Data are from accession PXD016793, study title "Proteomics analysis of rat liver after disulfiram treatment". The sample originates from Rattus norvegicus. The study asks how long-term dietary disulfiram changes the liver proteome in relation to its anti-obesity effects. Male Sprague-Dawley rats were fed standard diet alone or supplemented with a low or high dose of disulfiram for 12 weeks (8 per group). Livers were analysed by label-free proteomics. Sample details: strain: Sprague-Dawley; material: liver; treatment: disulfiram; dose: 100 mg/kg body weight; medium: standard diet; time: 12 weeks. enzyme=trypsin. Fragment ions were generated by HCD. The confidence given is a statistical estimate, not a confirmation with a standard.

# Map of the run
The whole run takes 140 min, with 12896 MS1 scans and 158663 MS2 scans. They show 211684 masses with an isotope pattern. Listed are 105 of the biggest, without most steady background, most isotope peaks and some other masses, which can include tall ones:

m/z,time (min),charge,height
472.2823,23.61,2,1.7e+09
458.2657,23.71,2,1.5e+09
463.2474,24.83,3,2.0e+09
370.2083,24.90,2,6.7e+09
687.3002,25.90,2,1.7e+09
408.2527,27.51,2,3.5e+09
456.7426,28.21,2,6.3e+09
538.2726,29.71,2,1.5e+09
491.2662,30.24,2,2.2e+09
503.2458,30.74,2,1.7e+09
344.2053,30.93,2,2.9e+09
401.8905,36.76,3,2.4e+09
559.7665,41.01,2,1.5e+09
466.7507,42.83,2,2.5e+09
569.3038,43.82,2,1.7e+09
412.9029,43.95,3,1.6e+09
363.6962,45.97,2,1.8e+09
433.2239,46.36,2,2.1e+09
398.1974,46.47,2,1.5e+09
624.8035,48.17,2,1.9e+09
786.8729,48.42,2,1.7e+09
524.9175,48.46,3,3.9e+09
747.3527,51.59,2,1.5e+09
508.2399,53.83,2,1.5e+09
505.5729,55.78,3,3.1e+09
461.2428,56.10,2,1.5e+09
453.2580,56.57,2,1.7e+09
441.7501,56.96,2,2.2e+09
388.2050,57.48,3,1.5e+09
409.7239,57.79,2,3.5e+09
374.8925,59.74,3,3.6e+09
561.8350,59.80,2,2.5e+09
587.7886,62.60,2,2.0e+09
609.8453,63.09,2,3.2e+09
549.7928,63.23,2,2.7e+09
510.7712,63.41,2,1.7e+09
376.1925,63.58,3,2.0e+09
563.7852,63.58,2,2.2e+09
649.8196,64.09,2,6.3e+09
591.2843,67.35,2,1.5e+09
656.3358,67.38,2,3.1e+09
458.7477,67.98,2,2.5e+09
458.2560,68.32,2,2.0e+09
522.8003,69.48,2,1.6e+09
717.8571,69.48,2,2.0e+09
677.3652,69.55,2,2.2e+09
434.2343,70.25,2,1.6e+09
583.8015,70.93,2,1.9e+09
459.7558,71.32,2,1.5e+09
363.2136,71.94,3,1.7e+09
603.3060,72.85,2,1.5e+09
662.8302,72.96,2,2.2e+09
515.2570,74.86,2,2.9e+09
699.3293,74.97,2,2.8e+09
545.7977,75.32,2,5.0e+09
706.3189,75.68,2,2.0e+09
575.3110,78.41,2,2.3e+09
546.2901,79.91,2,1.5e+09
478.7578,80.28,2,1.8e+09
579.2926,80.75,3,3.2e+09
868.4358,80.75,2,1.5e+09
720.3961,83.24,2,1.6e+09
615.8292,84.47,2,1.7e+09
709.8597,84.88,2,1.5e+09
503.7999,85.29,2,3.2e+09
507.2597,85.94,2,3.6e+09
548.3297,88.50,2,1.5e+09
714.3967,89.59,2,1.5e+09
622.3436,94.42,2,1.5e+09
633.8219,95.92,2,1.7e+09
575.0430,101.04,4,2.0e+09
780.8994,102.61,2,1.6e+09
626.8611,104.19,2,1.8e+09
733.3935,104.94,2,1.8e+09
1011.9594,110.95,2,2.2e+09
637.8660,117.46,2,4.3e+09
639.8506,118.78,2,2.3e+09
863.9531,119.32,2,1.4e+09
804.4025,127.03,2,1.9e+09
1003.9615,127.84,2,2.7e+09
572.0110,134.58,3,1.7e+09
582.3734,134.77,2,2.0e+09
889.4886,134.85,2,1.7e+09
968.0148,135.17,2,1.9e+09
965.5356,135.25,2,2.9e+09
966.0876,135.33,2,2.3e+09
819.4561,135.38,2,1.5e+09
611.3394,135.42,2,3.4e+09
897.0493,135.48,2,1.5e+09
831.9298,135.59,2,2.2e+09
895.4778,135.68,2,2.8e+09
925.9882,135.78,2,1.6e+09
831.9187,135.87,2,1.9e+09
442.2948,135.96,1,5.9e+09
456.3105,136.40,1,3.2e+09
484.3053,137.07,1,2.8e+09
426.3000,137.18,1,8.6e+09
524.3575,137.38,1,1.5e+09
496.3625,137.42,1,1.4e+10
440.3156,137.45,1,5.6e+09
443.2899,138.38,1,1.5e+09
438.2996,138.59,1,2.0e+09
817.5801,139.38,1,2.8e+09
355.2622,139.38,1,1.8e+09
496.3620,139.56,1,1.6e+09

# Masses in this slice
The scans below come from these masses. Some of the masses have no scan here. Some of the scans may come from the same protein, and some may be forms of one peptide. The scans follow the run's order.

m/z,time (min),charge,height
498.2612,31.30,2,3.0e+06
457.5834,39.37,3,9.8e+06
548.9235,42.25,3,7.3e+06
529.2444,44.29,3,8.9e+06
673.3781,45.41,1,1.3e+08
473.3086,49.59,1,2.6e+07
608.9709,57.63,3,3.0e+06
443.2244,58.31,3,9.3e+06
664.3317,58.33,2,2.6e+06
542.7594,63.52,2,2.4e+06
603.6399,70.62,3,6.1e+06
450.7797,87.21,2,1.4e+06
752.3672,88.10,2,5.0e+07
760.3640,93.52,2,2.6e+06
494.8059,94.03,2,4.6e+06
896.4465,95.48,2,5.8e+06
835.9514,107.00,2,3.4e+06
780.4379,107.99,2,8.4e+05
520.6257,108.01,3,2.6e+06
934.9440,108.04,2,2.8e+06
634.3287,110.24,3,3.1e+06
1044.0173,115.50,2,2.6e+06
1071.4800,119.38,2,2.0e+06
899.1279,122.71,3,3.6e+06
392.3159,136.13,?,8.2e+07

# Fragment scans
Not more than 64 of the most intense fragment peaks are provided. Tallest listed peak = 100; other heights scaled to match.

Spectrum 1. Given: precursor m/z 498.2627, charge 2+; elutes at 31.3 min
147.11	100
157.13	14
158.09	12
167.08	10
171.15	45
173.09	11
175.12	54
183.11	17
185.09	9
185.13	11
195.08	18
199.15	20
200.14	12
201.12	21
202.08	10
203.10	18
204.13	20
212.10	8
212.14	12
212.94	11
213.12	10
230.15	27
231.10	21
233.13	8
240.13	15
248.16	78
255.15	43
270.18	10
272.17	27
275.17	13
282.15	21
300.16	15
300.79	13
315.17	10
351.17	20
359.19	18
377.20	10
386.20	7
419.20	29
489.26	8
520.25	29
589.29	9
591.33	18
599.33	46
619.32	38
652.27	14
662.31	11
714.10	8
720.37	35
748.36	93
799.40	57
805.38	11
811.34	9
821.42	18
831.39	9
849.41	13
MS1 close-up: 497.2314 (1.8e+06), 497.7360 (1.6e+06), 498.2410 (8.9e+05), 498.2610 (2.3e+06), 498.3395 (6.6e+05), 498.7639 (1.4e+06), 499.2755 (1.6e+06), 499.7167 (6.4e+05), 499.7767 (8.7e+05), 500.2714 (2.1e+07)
Peaks accounted for:
147.11  y1 +K
248.16  y2 +T
377.20  y3 +E
419.20  b3 +RFD
520.25  b4 +T
619.32  b5 +V
748.36  b6 +E
849.41  b7 +T
230.15  y2-18
359.19  y3-18
831.39  b7-18
591.33  a5
720.37  a6
821.42  a7
489.26  precursor-18^2+
Peptide call: RFDTVETK
Reliability: very high
From: Endoplasmic reticulum oxidoreductase 1 beta (Ero1b, A0A8I6A3H1)

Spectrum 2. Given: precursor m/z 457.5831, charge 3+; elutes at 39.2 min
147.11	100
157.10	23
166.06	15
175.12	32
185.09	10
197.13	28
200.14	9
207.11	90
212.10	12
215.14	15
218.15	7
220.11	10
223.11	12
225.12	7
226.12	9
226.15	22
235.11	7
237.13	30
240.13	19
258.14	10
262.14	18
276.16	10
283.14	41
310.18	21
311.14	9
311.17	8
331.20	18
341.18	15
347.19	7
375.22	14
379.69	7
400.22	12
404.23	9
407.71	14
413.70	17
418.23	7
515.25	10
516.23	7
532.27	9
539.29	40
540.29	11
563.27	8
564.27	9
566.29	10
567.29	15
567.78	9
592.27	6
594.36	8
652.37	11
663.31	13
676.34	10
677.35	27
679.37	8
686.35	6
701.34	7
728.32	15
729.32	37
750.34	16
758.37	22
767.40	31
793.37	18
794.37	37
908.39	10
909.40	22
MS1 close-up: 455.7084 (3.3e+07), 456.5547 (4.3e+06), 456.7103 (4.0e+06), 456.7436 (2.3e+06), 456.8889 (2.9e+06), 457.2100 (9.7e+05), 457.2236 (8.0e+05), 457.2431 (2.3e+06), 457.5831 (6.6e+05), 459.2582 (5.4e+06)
Peaks accounted for:
147.11  y1 +K
331.20  y3 +PS
418.23  y4 +S
532.27  y5 +N
758.37  y7 +PE
379.69  y7^2+
157.10  y3-18^2+
515.25  y5-17
225.12  b2-18
594.36  b5-18
215.14  a2
Peptide call: EIQKLPENSPSK picked at isotope +1
Reliability: high
From: Endoplasmic reticulum oxidoreductase 1 beta (Ero1b, A0A8I6A3H1)

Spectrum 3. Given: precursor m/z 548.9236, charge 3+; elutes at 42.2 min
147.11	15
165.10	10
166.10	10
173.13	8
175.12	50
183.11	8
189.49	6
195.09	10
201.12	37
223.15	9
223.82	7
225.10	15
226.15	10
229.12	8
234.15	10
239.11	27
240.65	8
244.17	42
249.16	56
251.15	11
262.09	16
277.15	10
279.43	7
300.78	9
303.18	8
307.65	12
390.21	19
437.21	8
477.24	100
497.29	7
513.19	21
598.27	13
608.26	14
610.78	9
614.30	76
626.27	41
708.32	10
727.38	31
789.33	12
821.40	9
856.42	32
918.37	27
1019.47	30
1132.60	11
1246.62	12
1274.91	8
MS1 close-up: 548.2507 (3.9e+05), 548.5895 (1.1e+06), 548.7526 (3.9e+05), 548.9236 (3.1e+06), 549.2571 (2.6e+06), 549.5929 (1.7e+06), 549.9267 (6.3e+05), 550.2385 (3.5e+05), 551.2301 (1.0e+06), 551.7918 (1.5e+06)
Peaks accounted for:
175.12  y1 +R
303.18  y2 +Q
390.21  y3 +S
477.24  y4 +S
614.30  y5 +H
307.65  y5^2+
727.38  y6 +L
856.42  y7 +E
1019.47  y8 +Y
1132.60  y9 +L
1246.62  y10 +N
239.11  b2 +HT
513.19  b4 +C[Carbamidomethyl]N
626.27  b5 +L
789.33  b6 +Y
918.37  b7 +E
608.26  b5-18
598.27  a5
223.15  internal LH-28
225.10  internal HS
249.16  internal LY-28
251.15  internal LH
262.09  internal TC[Carbamidomethyl]
277.15  internal LY
Peptide call: HTC[Carbamidomethyl]NLYELHSSQR
Reliability: very high
From: Transmembrane protein 82 (Tmem82, A0ABK0L370)

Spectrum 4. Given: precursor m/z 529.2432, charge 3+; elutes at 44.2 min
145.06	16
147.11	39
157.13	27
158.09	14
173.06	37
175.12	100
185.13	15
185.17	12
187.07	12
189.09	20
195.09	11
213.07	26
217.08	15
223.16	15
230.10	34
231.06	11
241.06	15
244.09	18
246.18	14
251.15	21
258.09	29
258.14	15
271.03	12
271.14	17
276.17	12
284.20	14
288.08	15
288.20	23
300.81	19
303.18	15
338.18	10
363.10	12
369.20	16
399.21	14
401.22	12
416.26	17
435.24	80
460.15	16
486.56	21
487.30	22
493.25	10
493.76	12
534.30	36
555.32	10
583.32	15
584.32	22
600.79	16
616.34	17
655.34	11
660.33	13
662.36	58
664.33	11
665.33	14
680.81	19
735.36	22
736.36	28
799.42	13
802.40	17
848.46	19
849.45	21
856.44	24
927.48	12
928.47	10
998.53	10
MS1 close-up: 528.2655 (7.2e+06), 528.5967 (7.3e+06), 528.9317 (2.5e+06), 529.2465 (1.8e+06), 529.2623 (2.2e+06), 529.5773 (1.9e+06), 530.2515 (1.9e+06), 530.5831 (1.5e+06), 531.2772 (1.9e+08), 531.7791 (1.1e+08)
Peaks accounted for:
175.12  y1 +R
338.18  y2 +Y
435.24  y3 +P
534.30  y4 +V
662.36  y5 +Q
799.42  y6 +H
856.44  y7 +G
927.48  y8 +A
600.79  y11^2+ +SDA
680.81  y12^2+ +C[Carbamidomethyl]
486.56  y13^3+ +P
158.09  y1-17
363.10  internal C[Carbamidomethyl]SD
460.15  internal PC[Carbamidomethyl]SD
Peptide call: GAPC[Carbamidomethyl]SDAAGHQVPYR
Reliability: very high
From: Di-N-acetylchitobiase (Ctbs, Q01460)
Probable co-eluting peptide: GDDTPLHLAASHGHR (3+, m/z 528.59): b2 173.06, b3 288.08, y3 369.20, y6 664.33, y7 735.36

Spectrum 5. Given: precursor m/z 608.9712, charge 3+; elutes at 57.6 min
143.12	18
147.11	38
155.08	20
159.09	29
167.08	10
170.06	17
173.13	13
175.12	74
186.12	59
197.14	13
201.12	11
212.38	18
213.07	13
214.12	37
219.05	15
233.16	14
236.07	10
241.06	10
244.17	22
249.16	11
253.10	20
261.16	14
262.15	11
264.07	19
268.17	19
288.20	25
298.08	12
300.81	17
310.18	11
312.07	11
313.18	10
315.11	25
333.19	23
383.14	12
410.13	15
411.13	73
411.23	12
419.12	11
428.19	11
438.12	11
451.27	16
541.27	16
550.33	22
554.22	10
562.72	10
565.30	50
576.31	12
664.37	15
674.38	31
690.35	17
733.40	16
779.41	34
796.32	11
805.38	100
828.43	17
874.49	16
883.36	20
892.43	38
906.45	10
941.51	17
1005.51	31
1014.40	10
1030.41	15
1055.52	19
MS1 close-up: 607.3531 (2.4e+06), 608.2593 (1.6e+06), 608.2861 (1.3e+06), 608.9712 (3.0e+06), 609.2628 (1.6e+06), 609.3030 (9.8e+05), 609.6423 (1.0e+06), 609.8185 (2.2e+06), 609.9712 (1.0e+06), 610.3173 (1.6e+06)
Peaks accounted for:
147.11  y1 +K
310.18  y2 +Y
411.23  y3 +T
565.30  y5 +PG
1055.52  y9
315.11  b3 +C[Carbamidomethyl]PG
428.19  b4 +L
541.27  b5 +L
690.35  y12-18^2+
Peptide call: C[Carbamidomethyl]PGLLTQSQM[Oxidation]KPGTYK
Reliability: high
From: 5-hydroxyisourate hydrolase (RGD1309350_predicted, A6HXK1)

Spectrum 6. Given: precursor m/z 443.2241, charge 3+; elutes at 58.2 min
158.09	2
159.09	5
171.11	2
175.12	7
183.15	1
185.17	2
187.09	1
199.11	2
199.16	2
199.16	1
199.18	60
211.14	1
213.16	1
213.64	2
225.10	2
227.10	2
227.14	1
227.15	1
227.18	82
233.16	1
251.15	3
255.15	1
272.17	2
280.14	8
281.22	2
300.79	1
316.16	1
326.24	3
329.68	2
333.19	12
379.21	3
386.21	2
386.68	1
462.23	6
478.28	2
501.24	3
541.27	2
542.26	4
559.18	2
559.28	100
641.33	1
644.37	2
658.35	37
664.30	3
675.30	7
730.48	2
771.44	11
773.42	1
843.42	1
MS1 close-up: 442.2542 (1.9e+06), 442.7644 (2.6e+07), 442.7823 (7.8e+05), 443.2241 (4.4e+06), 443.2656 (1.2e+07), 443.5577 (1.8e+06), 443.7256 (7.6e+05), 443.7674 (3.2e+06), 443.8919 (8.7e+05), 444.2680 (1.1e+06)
Peaks accounted for:
175.12  y1 +R
272.17  y2 +P
386.21  y3 +N
501.24  y4 +D
664.30  y5 +Y
251.15  b2 +LH
379.21  b3 +Q
478.28  b4 +V
158.09  y1-17
255.15  y2-17
159.09  imm(W)
Peptide call: LHQVWYDNPR
Reliability: high
From: Di-N-acetylchitobiase (Ctbs, Q01460)

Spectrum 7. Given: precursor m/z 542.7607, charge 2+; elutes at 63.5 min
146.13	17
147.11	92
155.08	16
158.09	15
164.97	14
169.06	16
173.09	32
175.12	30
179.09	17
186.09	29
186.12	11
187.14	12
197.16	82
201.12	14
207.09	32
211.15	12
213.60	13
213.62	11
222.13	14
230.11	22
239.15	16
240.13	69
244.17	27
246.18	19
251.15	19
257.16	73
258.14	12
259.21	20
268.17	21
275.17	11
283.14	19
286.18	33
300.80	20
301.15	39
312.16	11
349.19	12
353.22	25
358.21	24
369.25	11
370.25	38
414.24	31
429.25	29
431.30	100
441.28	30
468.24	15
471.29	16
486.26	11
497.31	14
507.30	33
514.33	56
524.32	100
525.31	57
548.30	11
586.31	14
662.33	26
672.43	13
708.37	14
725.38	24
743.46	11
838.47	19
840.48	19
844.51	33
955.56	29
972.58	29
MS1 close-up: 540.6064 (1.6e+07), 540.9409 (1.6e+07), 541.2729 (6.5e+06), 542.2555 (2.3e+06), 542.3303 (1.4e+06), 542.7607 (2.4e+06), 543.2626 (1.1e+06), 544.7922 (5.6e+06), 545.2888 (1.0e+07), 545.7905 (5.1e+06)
Peaks accounted for: no ion series assigned
Peptide call: not identified

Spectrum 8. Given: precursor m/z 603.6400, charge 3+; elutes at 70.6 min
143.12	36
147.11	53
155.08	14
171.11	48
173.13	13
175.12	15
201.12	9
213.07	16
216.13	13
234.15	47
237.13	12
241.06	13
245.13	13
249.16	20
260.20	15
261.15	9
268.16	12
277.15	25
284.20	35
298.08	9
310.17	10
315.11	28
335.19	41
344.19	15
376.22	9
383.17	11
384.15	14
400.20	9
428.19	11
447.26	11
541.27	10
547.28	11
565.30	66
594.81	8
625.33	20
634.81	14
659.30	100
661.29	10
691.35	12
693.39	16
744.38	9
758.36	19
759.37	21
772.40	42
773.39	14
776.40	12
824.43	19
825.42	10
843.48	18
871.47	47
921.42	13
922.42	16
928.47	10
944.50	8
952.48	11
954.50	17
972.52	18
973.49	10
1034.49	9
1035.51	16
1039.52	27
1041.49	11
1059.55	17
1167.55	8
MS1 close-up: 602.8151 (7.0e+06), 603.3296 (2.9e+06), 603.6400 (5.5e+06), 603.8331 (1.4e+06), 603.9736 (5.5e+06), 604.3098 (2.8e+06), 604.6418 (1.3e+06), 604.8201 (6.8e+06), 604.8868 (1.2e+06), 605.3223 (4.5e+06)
Relative to scan 5, this peptide measures about 15.99 Da lighter. Recurring here: scan 5's b3, b4, b5, y1, y2 and y5. Shifted by that mass: scan 5's y9 to 1039.52.
Peaks accounted for:
147.11  y1 +K
310.17  y2 +Y
565.30  y5 +PGT
693.39  y6 +K
824.43  y7 +M
952.48  y8 +Q
1039.52  y9 +S
634.81  y11^2+ +TQ
691.35  y12^2+ +L
776.40  y14^2+ +GL
315.11  b3 +C[Carbamidomethyl]PG
428.19  b4 +L
541.27  b5 +L
547.28  y5-18
400.20  a4
268.16  internal PGL
Peptide call: C[Carbamidomethyl]PGLLTQSQMKPGTYK
Reliability: very high
From: 5-hydroxyisourate hydrolase (RGD1309350_predicted, A6HXK1)
Probable co-eluting peptide: AVLYVPGNDEK (2+, m/z 602.81): b2 171.11, b3 284.20, b4 447.26, y6 659.30, y7 758.36, y8 921.42

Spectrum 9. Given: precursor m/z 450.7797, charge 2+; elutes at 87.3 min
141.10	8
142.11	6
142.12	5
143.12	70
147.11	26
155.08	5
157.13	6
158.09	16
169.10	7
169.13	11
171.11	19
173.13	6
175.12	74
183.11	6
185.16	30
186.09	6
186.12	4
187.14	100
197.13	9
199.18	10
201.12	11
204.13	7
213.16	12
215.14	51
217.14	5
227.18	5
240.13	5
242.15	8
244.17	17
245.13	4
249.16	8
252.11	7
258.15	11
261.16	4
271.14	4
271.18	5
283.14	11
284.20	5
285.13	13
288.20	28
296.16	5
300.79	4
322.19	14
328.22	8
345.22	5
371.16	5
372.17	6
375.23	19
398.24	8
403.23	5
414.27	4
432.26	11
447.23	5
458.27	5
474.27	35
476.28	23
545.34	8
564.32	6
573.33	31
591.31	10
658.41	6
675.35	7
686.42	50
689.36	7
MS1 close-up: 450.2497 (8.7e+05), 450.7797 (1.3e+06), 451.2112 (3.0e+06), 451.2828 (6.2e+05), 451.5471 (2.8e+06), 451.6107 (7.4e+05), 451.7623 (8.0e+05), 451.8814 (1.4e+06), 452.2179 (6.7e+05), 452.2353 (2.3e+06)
Peaks accounted for:
175.12  y1 +R
403.23  y3 +ID
474.27  y4 +A
573.33  y5 +V
686.42  y6 +L
215.14  b2 +TL
328.22  b3 +L
158.09  y1-17
197.13  b2-18
187.14  a2
143.12  internal VA-28
171.11  internal VA
185.16  internal LV-28
199.18  internal LL-28
213.16  internal LV
227.18  internal LL
284.20  internal LVA
Peptide call: TLLVAIDR
Reliability: very high
From: SID1 transmembrane family member 2 (Sidt2, D3ZEH5)

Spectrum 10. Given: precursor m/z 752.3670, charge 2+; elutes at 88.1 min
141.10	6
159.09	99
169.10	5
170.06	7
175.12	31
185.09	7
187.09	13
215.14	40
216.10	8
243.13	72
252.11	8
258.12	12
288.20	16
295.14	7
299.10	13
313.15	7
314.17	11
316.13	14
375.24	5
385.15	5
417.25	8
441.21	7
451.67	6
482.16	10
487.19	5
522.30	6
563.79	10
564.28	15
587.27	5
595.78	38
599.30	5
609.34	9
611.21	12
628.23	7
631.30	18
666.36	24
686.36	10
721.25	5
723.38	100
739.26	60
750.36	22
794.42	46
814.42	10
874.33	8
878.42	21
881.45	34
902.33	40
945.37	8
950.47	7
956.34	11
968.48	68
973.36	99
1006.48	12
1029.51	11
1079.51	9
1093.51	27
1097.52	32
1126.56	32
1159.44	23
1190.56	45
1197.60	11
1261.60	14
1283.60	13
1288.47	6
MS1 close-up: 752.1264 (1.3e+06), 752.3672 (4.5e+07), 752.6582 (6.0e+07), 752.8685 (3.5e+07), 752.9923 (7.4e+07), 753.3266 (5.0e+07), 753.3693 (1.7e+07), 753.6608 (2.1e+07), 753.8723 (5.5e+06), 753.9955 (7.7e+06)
Peaks accounted for:
175.12  y1 +R
288.20  y2 +L
417.25  y3 +E
564.28  y4 +M[Oxidation]
750.36  y5 +W
878.42  y6 +Q
1006.48  y7 +Q
1093.51  y8 +S
1190.56  y9 +P
595.78  y9^2+
1261.60  y10 +A
631.30  y10^2+
243.13  b2 +LE
314.17  b3 +A
686.36  y5-64
814.42  y6-64
1029.51  y8-64
1126.56  y9-64
563.79  y9-64^2+
587.27  y9-17^2+
1197.60  y10-64
599.30  y10-64^2+
215.14  a2
295.14  internal PSQ-18
313.15  internal PSQ
441.21  internal PSQQ
159.09  imm(W)
Peptide call: LEAPSQQWM[Oxidation]ELR
Reliability: very high
From: 5-hydroxyisourate hydrolase (RGD1309350_predicted, A6HXK1)

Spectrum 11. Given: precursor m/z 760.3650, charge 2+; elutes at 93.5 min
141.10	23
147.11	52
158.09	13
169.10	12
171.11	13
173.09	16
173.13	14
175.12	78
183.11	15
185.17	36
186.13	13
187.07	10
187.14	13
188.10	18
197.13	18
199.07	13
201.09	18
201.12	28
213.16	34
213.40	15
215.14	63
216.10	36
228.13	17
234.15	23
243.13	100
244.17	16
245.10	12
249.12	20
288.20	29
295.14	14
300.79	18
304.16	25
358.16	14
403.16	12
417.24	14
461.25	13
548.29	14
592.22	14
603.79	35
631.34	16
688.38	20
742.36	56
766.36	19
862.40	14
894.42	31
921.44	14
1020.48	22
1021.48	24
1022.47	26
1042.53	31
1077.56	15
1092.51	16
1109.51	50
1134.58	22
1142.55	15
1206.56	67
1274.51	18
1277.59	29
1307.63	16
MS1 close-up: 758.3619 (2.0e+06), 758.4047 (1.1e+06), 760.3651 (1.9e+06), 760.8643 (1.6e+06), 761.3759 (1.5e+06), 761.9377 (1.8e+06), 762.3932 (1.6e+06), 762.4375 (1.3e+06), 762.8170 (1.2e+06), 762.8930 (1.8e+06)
Against scan 10, the neutral mass is about 16.00 Da heavier. The peaks in common include scan 10's b2, y1, y2 and y3. Moved by the same mass: that scan's y5 to 766.36, y6 to 894.42, y7 to 1022.47, y8 to 1109.51, y9 to 1206.56.
Peaks accounted for:
175.12  y1 +R
288.20  y2 +L
417.24  y3 +E
548.29  y4 +M
766.36  y5 +W[Dioxidation]
894.42  y6 +Q
1022.47  y7 +Q
1109.51  y8 +S
1206.56  y9 +P
603.79  y9^2+
1277.59  y10 +A
243.13  b2 +LE
158.09  y1-17
215.14  a2
Peptide call: LEAPSQQW[Dioxidation]MELR
Reliability: high
From: 5-hydroxyisourate hydrolase (RGD1309350_predicted, A6HXK1)

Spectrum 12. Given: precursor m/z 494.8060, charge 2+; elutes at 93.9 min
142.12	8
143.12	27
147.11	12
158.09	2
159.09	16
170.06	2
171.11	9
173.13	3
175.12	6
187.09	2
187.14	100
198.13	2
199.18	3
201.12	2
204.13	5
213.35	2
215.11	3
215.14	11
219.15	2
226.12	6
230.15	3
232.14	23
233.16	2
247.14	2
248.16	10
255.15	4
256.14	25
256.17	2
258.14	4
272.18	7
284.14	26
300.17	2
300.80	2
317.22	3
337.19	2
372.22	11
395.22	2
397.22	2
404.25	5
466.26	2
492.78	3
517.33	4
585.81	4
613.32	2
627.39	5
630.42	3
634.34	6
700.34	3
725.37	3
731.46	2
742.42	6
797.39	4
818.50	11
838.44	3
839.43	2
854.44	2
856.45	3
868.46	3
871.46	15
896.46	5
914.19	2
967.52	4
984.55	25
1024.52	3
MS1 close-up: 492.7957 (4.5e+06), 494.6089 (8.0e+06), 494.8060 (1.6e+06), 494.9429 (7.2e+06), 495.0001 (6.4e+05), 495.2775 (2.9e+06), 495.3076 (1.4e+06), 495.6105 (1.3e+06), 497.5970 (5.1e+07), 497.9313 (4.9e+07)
Peaks accounted for:
147.11  y1 +K
204.13  y2 +G
317.22  y3 +L
404.25  y4 +S
517.33  y5 +L
630.42  y6 +L
731.46  y7 +T
818.50  y8 +S
171.11  b2 +AV
258.14  b3 +S
143.12  a2
230.15  a3
Peptide call: AVSTLLSLGK
Reliability: very high
From: Transmembrane protein 82 (Tmem82, A0ABK0L370)
Probable co-eluting peptide: TIPWLEDRVPQK (3+, m/z 494.61): b2 215.14, y3 372.22, y5 627.39, y6 742.42, y7 871.46, y8 984.55

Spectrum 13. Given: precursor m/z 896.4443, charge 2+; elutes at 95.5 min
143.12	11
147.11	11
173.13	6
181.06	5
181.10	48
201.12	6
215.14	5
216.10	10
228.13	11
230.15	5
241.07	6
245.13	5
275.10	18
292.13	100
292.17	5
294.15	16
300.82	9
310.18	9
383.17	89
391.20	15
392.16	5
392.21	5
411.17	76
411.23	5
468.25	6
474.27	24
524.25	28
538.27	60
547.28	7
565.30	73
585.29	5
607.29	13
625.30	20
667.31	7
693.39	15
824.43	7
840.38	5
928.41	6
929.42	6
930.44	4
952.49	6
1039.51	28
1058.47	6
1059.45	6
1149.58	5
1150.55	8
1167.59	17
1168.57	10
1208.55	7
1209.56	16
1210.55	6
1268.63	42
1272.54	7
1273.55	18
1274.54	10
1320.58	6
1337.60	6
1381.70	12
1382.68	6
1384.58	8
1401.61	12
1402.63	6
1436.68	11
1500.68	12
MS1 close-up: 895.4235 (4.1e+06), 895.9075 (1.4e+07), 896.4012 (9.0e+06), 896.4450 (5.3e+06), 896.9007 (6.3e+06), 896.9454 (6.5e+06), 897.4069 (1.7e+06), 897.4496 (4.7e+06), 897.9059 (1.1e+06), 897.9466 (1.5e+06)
Relative to scan 8, the neutral mass is about 17.02 Da lighter. Recurring here: that scan's y1, y2, y5, y6, y7, y8 and y9. Shifted by that mass: that scan's b4 to 411.17, b5 to 524.25.
Peaks accounted for:
147.11  y1 +K
310.18  y2 +Y
411.23  y3 +T
468.25  y4 +G
565.30  y5 +P
693.39  y6 +K
824.43  y7 +M
952.49  y8 +Q
1039.51  y9 +S
1167.59  y10 +Q
1268.63  y11 +T
1381.70  y12 +L
241.07  b2 +C[Pyro-carbamidomethyl]P
411.17  b4 +GL
524.25  b5 +L
625.30  b6 +T
840.38  b8 +QS
292.17  y2-18
547.28  y5-18
1149.58  y10-18
1150.55  y10-17
607.29  b6-18
1209.56  b11-18
1210.55  b11-17
383.17  a4
215.14  internal LT
216.10  internal QS
Peptide call: C[Pyro-carbamidomethyl]PGLLTQSQMKPGTYK
Reliability: moderate
From: 5-hydroxyisourate hydrolase (RGD1309350_predicted, A6HXK1), if the peptide is right

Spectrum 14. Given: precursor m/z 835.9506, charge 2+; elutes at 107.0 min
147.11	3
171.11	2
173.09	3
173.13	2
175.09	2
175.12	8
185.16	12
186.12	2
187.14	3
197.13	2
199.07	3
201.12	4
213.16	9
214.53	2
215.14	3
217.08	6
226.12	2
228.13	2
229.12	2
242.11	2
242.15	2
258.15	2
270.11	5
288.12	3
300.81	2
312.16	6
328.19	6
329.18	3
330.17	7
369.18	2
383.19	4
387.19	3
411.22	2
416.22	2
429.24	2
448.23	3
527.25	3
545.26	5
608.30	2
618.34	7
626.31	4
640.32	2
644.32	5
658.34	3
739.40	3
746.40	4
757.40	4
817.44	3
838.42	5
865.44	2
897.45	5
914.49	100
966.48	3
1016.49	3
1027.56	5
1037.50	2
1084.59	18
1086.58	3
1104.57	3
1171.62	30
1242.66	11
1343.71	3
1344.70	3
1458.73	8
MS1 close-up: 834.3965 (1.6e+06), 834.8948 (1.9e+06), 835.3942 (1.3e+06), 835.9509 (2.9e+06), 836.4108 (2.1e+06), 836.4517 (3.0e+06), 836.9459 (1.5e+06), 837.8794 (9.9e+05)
Peaks accounted for:
175.12  y1 +R
448.23  y3 +C[Carbamidomethyl]L
618.34  y5 +GL
746.40  y6 +Q
817.44  y7 +A
914.49  y8 +P
1027.56  y9 +L
1084.59  y10 +G
1171.62  y11 +S
1242.66  y12 +A
1343.71  y13 +T
1458.73  y14 +D
213.16  b2 +VL
328.19  b3 +D
429.24  b4 +T
644.32  b7 +ASG
757.40  b8 +L
897.45  y8-17
411.22  b4-18
626.31  b7-18
739.40  b8-18
185.16  a2
171.11  internal GL
173.09  internal TA
199.07  internal DT-18
201.12  internal LD-28
217.08  internal DT
229.12  internal LD
258.15  internal SGL
270.11  internal DTA-18
288.12  internal DTA
312.16  internal LDT-18
330.17  internal LDT
Peptide call: VLDTASGLPAQGLC[Carbamidomethyl]LR
Reliability: very high
From: 5-hydroxyisourate hydrolase (RGD1309350_predicted, A6HXK1)

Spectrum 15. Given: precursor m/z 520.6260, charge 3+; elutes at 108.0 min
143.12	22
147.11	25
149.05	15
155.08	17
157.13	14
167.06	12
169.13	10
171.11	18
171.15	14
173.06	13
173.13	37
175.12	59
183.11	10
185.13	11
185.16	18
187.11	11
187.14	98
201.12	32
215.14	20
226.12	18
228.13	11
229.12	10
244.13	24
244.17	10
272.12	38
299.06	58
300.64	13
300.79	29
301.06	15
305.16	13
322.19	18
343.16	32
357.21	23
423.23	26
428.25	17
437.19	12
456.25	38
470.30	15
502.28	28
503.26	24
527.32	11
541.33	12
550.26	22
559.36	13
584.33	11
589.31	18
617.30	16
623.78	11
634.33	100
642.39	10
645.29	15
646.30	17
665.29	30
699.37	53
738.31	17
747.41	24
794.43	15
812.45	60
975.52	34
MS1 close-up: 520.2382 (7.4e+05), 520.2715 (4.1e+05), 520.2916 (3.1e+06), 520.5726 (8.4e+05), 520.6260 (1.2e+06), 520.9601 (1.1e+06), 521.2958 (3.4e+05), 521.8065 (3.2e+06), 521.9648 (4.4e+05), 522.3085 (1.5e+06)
Peaks accounted for:
175.12  y1 +R
322.19  y2 +F
423.23  y3 +T
634.33  y5 +NP
747.41  y6 +I
975.52  y8 +DI
173.06  b2 +GD
272.12  b3 +V
343.16  b4 +A
456.25  b5 +L
584.33  b6 +K
699.37  b7 +D
812.45  b8 +I
305.16  y2-17
502.28  y4-18
503.26  y4-17
617.30  y5-17
794.43  b8-18
244.13  a3
143.12  internal VA-28
157.13  internal AL-28
171.11  internal VA
185.13  internal AL
201.12  internal DI-28
228.13  internal IN
229.12  internal DI
357.21  internal LKD
470.30  internal LKDI
Peptide call: GDVALKDIINPTFR picked at isotope +1
Reliability: very high
From: Di-N-acetylchitobiase (Ctbs, Q01460)

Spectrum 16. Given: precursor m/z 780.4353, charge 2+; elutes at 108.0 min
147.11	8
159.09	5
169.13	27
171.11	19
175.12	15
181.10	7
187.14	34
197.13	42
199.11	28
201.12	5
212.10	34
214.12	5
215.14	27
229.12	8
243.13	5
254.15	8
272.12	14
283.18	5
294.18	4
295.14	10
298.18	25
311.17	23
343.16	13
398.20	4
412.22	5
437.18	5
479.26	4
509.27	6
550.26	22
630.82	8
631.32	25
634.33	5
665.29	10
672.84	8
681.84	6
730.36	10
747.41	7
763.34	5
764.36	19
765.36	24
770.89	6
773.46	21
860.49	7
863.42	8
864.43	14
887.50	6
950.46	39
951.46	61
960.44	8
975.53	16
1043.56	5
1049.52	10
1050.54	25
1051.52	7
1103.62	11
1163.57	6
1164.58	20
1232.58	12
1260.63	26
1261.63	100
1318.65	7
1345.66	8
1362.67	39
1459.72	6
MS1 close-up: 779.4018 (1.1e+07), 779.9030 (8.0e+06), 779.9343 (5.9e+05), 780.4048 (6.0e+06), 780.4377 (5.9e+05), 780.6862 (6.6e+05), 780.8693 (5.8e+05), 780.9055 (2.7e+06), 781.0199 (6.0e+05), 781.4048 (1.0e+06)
Peaks accounted for:
175.12  y1 +R
634.33  y5
747.41  y6 +I
860.49  y7 +I
975.53  y8 +D
1103.62  y9 +K
272.12  b3 +GDV
343.16  b4 +A
479.26  y8-18^2+
Peptide call: GDVALKDIINPTFR picked at isotope +1
Reliability: high
From: Di-N-acetylchitobiase (Ctbs, Q01460)

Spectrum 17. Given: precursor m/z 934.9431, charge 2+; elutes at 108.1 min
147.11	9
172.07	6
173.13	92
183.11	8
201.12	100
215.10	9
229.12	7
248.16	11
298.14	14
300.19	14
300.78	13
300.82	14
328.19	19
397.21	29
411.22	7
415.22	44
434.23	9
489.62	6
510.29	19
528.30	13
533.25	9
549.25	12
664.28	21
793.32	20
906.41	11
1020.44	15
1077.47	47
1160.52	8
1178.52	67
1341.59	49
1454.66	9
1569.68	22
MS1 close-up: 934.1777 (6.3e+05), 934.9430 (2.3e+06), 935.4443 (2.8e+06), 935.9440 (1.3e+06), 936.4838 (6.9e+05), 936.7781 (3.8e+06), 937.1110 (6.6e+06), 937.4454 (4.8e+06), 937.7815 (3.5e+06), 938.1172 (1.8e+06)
Peaks accounted for:
147.11  y1 +K
248.16  y2 +T
434.23  y4 +AD
549.25  y5 +D
664.28  y6 +D
793.32  y7 +E
906.41  y8 +L
1020.44  y9 +N
1077.47  y10 +G
1178.52  y11 +T
1341.59  y12 +Y
1454.66  y13 +L
1569.68  y14 +D
201.12  b2 +SI
300.19  b3 +V
415.22  b4 +D
528.30  b5 +L
1160.52  y11-18
183.11  b2-18
397.21  b4-18
510.29  b5-18
173.13  a2
172.07  internal GN
215.10  internal VD
229.12  internal DL
328.19  internal IVD
Peptide call: SIVDLYTGNLEDDADTK
Reliability: very high
From: Endoplasmic reticulum oxidoreductase 1 beta (Ero1b, A0A8I6A3H1)

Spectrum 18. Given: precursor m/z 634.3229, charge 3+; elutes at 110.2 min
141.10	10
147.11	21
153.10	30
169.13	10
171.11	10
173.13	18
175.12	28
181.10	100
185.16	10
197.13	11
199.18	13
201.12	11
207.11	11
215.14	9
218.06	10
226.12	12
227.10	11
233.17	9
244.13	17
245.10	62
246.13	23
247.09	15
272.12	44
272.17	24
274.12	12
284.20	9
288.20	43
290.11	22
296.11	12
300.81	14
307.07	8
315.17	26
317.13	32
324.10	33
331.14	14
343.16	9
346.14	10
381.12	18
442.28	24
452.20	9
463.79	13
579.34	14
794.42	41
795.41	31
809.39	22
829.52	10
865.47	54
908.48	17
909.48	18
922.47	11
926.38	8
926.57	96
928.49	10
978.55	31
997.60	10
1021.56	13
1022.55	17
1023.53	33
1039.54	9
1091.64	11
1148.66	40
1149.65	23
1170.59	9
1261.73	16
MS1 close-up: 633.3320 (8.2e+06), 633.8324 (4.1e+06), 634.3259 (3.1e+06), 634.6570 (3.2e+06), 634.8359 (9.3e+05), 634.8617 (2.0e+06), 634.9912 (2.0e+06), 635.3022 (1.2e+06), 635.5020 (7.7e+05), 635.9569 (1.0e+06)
Peaks accounted for:
175.12  y1 +R
272.17  y2 +P
442.28  y4 +GL
579.34  y5 +H
794.42  y7 +SQ
865.47  y8 +A
978.55  y9 +L
1091.64  y10 +L
1148.66  y11 +G
1261.73  y12 +L
324.10  b2 +YC[Carbamidomethyl]
381.12  b3 +G
296.11  a2
284.20  internal LGL
317.13  internal C[Carbamidomethyl]GV
331.14  internal C[Carbamidomethyl]LG
Peptide call: YC[Carbamidomethyl]GVC[Carbamidomethyl]LGLLASQHGLPR
Reliability: very high
From: Transmembrane protein 82 (Tmem82, A0ABK0L370)

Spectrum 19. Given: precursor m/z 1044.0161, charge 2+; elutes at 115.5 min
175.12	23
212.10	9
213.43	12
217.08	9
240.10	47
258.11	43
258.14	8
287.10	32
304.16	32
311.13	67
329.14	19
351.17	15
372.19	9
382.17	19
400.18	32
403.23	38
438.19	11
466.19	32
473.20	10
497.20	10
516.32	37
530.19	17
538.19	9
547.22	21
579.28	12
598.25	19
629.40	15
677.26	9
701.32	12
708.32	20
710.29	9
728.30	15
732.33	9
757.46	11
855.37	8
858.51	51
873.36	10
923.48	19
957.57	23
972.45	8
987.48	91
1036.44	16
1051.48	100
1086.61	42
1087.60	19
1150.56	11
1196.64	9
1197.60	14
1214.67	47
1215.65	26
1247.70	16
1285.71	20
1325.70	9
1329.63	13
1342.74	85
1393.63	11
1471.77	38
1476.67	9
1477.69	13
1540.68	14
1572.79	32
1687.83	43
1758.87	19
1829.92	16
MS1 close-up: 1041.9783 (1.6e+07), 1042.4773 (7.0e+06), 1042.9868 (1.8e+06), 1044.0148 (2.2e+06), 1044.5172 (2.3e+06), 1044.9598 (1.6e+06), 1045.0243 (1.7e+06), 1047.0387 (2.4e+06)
Peaks accounted for:
175.12  y1 +R
304.16  y2 +E
403.23  y3 +V
516.32  y4 +L
629.40  y5 +L
757.46  y6 +Q
858.51  y7 +T
957.57  y8 +V
1086.61  y9 +E
1214.67  y10 +Q
1285.71  y11 +A
1342.74  y12 +G
1471.77  y13 +E
1758.87  y16 +ADT
1829.92  y17 +A
258.11  b2 +EQ
329.14  b3 +A
400.18  b4 +A
873.36  b9
1325.70  y12-17
240.10  b2-18
311.13  b3-18
382.17  b4-18
497.20  b5-18
598.25  b6-18
372.19  a4
217.08  internal DT
Peptide call: EQAADTEGAQEVTQLLVER
Reliability: very high
From: AP-3 complex subunit delta-1 (Ap3d1, F7F0K5)

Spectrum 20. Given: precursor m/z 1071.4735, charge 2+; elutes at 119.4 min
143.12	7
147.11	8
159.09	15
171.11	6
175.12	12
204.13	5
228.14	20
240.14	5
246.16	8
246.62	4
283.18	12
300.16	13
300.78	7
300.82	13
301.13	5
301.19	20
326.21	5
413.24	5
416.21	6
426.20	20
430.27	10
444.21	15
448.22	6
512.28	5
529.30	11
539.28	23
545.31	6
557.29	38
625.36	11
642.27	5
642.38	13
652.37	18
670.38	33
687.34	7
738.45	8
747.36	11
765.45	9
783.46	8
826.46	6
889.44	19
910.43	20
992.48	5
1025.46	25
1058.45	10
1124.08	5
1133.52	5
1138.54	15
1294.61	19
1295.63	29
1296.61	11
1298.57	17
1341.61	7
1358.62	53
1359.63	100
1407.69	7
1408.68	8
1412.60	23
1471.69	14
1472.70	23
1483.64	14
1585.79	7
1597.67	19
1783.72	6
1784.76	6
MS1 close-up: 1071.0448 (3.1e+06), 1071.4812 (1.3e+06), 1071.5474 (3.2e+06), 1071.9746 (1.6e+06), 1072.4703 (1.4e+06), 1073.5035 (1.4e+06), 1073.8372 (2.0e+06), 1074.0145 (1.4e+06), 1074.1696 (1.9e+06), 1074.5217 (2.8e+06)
Peaks accounted for:
175.12  y1 +R
246.16  y2 +A
430.27  y4 +AL
545.31  y5 +D
747.36  y7 +SD
910.43  y8 +Y
1025.46  y9 +D
1138.54  y10 +L
1298.57  y11 +C[Carbamidomethyl]
1412.60  y12 +N
1483.64  y13 +A
1597.67  y14 +N
171.11  b2 +GI
228.14  b3 +G
1783.72  b16
642.27  b6-17
143.12  a2
300.16  internal DAL
159.09  imm(W)
Peptide call: GIGMWNANC[Carbamidomethyl]LDYSDDALAR
Reliability: very high
From: Di-N-acetylchitobiase (Ctbs, Q01460)
Probable co-eluting peptide: SGLGELILPENEPGSSIM[Oxidation]PGK (2+, m/z 1071.04): y1 147.11, y2 204.13, y3 301.19, b5 444.21, y4 448.22, b6 557.29, b7 670.38, y13 1358.62

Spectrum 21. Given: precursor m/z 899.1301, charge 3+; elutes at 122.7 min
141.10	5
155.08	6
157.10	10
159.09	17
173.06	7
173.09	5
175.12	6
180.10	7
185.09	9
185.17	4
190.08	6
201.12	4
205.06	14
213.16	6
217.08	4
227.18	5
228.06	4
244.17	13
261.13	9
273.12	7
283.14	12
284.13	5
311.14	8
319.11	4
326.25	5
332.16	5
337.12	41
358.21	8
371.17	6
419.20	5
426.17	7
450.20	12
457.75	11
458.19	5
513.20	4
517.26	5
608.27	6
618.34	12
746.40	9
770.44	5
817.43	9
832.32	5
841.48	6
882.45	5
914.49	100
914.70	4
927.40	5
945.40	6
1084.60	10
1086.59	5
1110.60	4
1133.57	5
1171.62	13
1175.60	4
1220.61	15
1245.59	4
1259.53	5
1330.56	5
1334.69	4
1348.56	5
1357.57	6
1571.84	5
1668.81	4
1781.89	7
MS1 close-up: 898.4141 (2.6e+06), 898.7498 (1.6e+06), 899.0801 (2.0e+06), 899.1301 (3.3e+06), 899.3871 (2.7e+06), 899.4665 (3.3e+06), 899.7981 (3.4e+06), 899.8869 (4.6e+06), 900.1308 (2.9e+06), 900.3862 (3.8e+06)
Compared with scan 14, this peptide measures about 1024.48 Da heavier. Shared peaks include scan 14's y1, y5, y6, y7, y8, y10 and y11. Shifted by that mass: that scan's b7 to 1668.81 (b17 here), b8 to 1781.89 (b18 here).
Peaks accounted for:
175.12  y1 +R
618.34  y5
746.40  y6 +Q
817.43  y7 +A
914.49  y8 +P
457.75  y8^2+
1084.60  y10 +GL
1171.62  y11 +S
1571.84  y15
1110.60  y21^2+
173.09  b2 +AT
1668.81  b17
1781.89  b18 +L
155.08  b2-18
284.13  b3-18
458.19  b5-18
882.45  b18-18^2+
Peptide call: ATESSPLTTHVLDTASGLPAQGLC[Carbamidomethyl]LR
Reliability: high
From: 5-hydroxyisourate hydrolase (RGD1309350_predicted, A6HXK1)
Probable co-eluting peptide: SPWSM[Oxidation]DENLM[Oxidation]HISYEAGILENPK (3+, m/z 898.41): b2 185.09, y2 244.17, y3 358.21, b3 371.17, y7 770.44, y8 841.48, y11 1220.61

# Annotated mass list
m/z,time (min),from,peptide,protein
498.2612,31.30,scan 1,RFDTVETK,Ero1b
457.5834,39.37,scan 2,EIQKLPENSPSK picked at isotope +1,Ero1b
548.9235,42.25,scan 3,HTC[Carbamidomethyl]NLYELHSSQR,Tmem82
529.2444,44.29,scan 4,GAPC[Carbamidomethyl]SDAAGHQVPYR,Ctbs
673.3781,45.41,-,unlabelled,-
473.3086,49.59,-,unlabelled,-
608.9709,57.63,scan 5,C[Carbamidomethyl]PGLLTQSQM[Oxidation]KPGTYK,5-hydroxyisourate hydrolase (A6HXK1)
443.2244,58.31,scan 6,LHQVWYDNPR,Ctbs
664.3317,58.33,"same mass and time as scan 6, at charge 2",LHQVWYDNPR,Ctbs
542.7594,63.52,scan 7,unlabelled,-
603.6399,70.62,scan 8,C[Carbamidomethyl]PGLLTQSQMKPGTYK,5-hydroxyisourate hydrolase (A6HXK1)
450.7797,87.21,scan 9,TLLVAIDR,Sidt2
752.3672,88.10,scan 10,LEAPSQQWM[Oxidation]ELR,5-hydroxyisourate hydrolase (A6HXK1)
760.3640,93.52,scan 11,LEAPSQQW[Dioxidation]MELR,5-hydroxyisourate hydrolase (A6HXK1)
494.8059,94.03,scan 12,AVSTLLSLGK,Tmem82
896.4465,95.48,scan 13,C[Pyro-carbamidomethyl]PGLLTQSQMKPGTYK (uncertain),"5-hydroxyisourate hydrolase (A6HXK1), if the peptide is right"
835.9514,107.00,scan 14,VLDTASGLPAQGLC[Carbamidomethyl]LR,5-hydroxyisourate hydrolase (A6HXK1)
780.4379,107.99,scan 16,GDVALKDIINPTFR picked at isotope +1,Ctbs
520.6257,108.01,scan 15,GDVALKDIINPTFR picked at isotope +1,Ctbs
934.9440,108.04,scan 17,SIVDLYTGNLEDDADTK,Ero1b
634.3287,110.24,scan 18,YC[Carbamidomethyl]GVC[Carbamidomethyl]LGLLASQHGLPR,Tmem82
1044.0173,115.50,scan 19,EQAADTEGAQEVTQLLVER,Ap3d1
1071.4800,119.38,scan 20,GIGMWNANC[Carbamidomethyl]LDYSDDALAR,Ctbs
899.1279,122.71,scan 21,ATESSPLTTHVLDTASGLPAQGLC[Carbamidomethyl]LR,5-hydroxyisourate hydrolase (A6HXK1)
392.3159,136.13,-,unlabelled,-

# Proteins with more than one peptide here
- Scans 1, 2 and 17: 3 peptides of Endoplasmic reticulum oxidoreductase 1 beta (Ero1b, A0A8I6A3H1). These scans cover residues 286-293, 324-340 and 419-430 of its 493 residues.
- Scans 3, 12 and 18: 3 peptides of Transmembrane protein 82 (Tmem82, A0ABK0L370). These scans cover residues 103-112 and 172-201 of its 402 residues.
- Scans 4, 6, 15, 16 and 20: 4 peptides of Di-N-acetylchitobiase (Ctbs, Q01460). These scans cover residues 91-104, 263-277, 310-319 and 335-353 of its 367 residues.
- Scans 5, 8, 10, 11, 14 and 21: 4 peptides of 5-hydroxyisourate hydrolase (RGD1309350_predicted, A6HXK1). These scans cover residues 43-68, 72-83 and 93-108 of its 159 residues. Scan 13 may belong here too.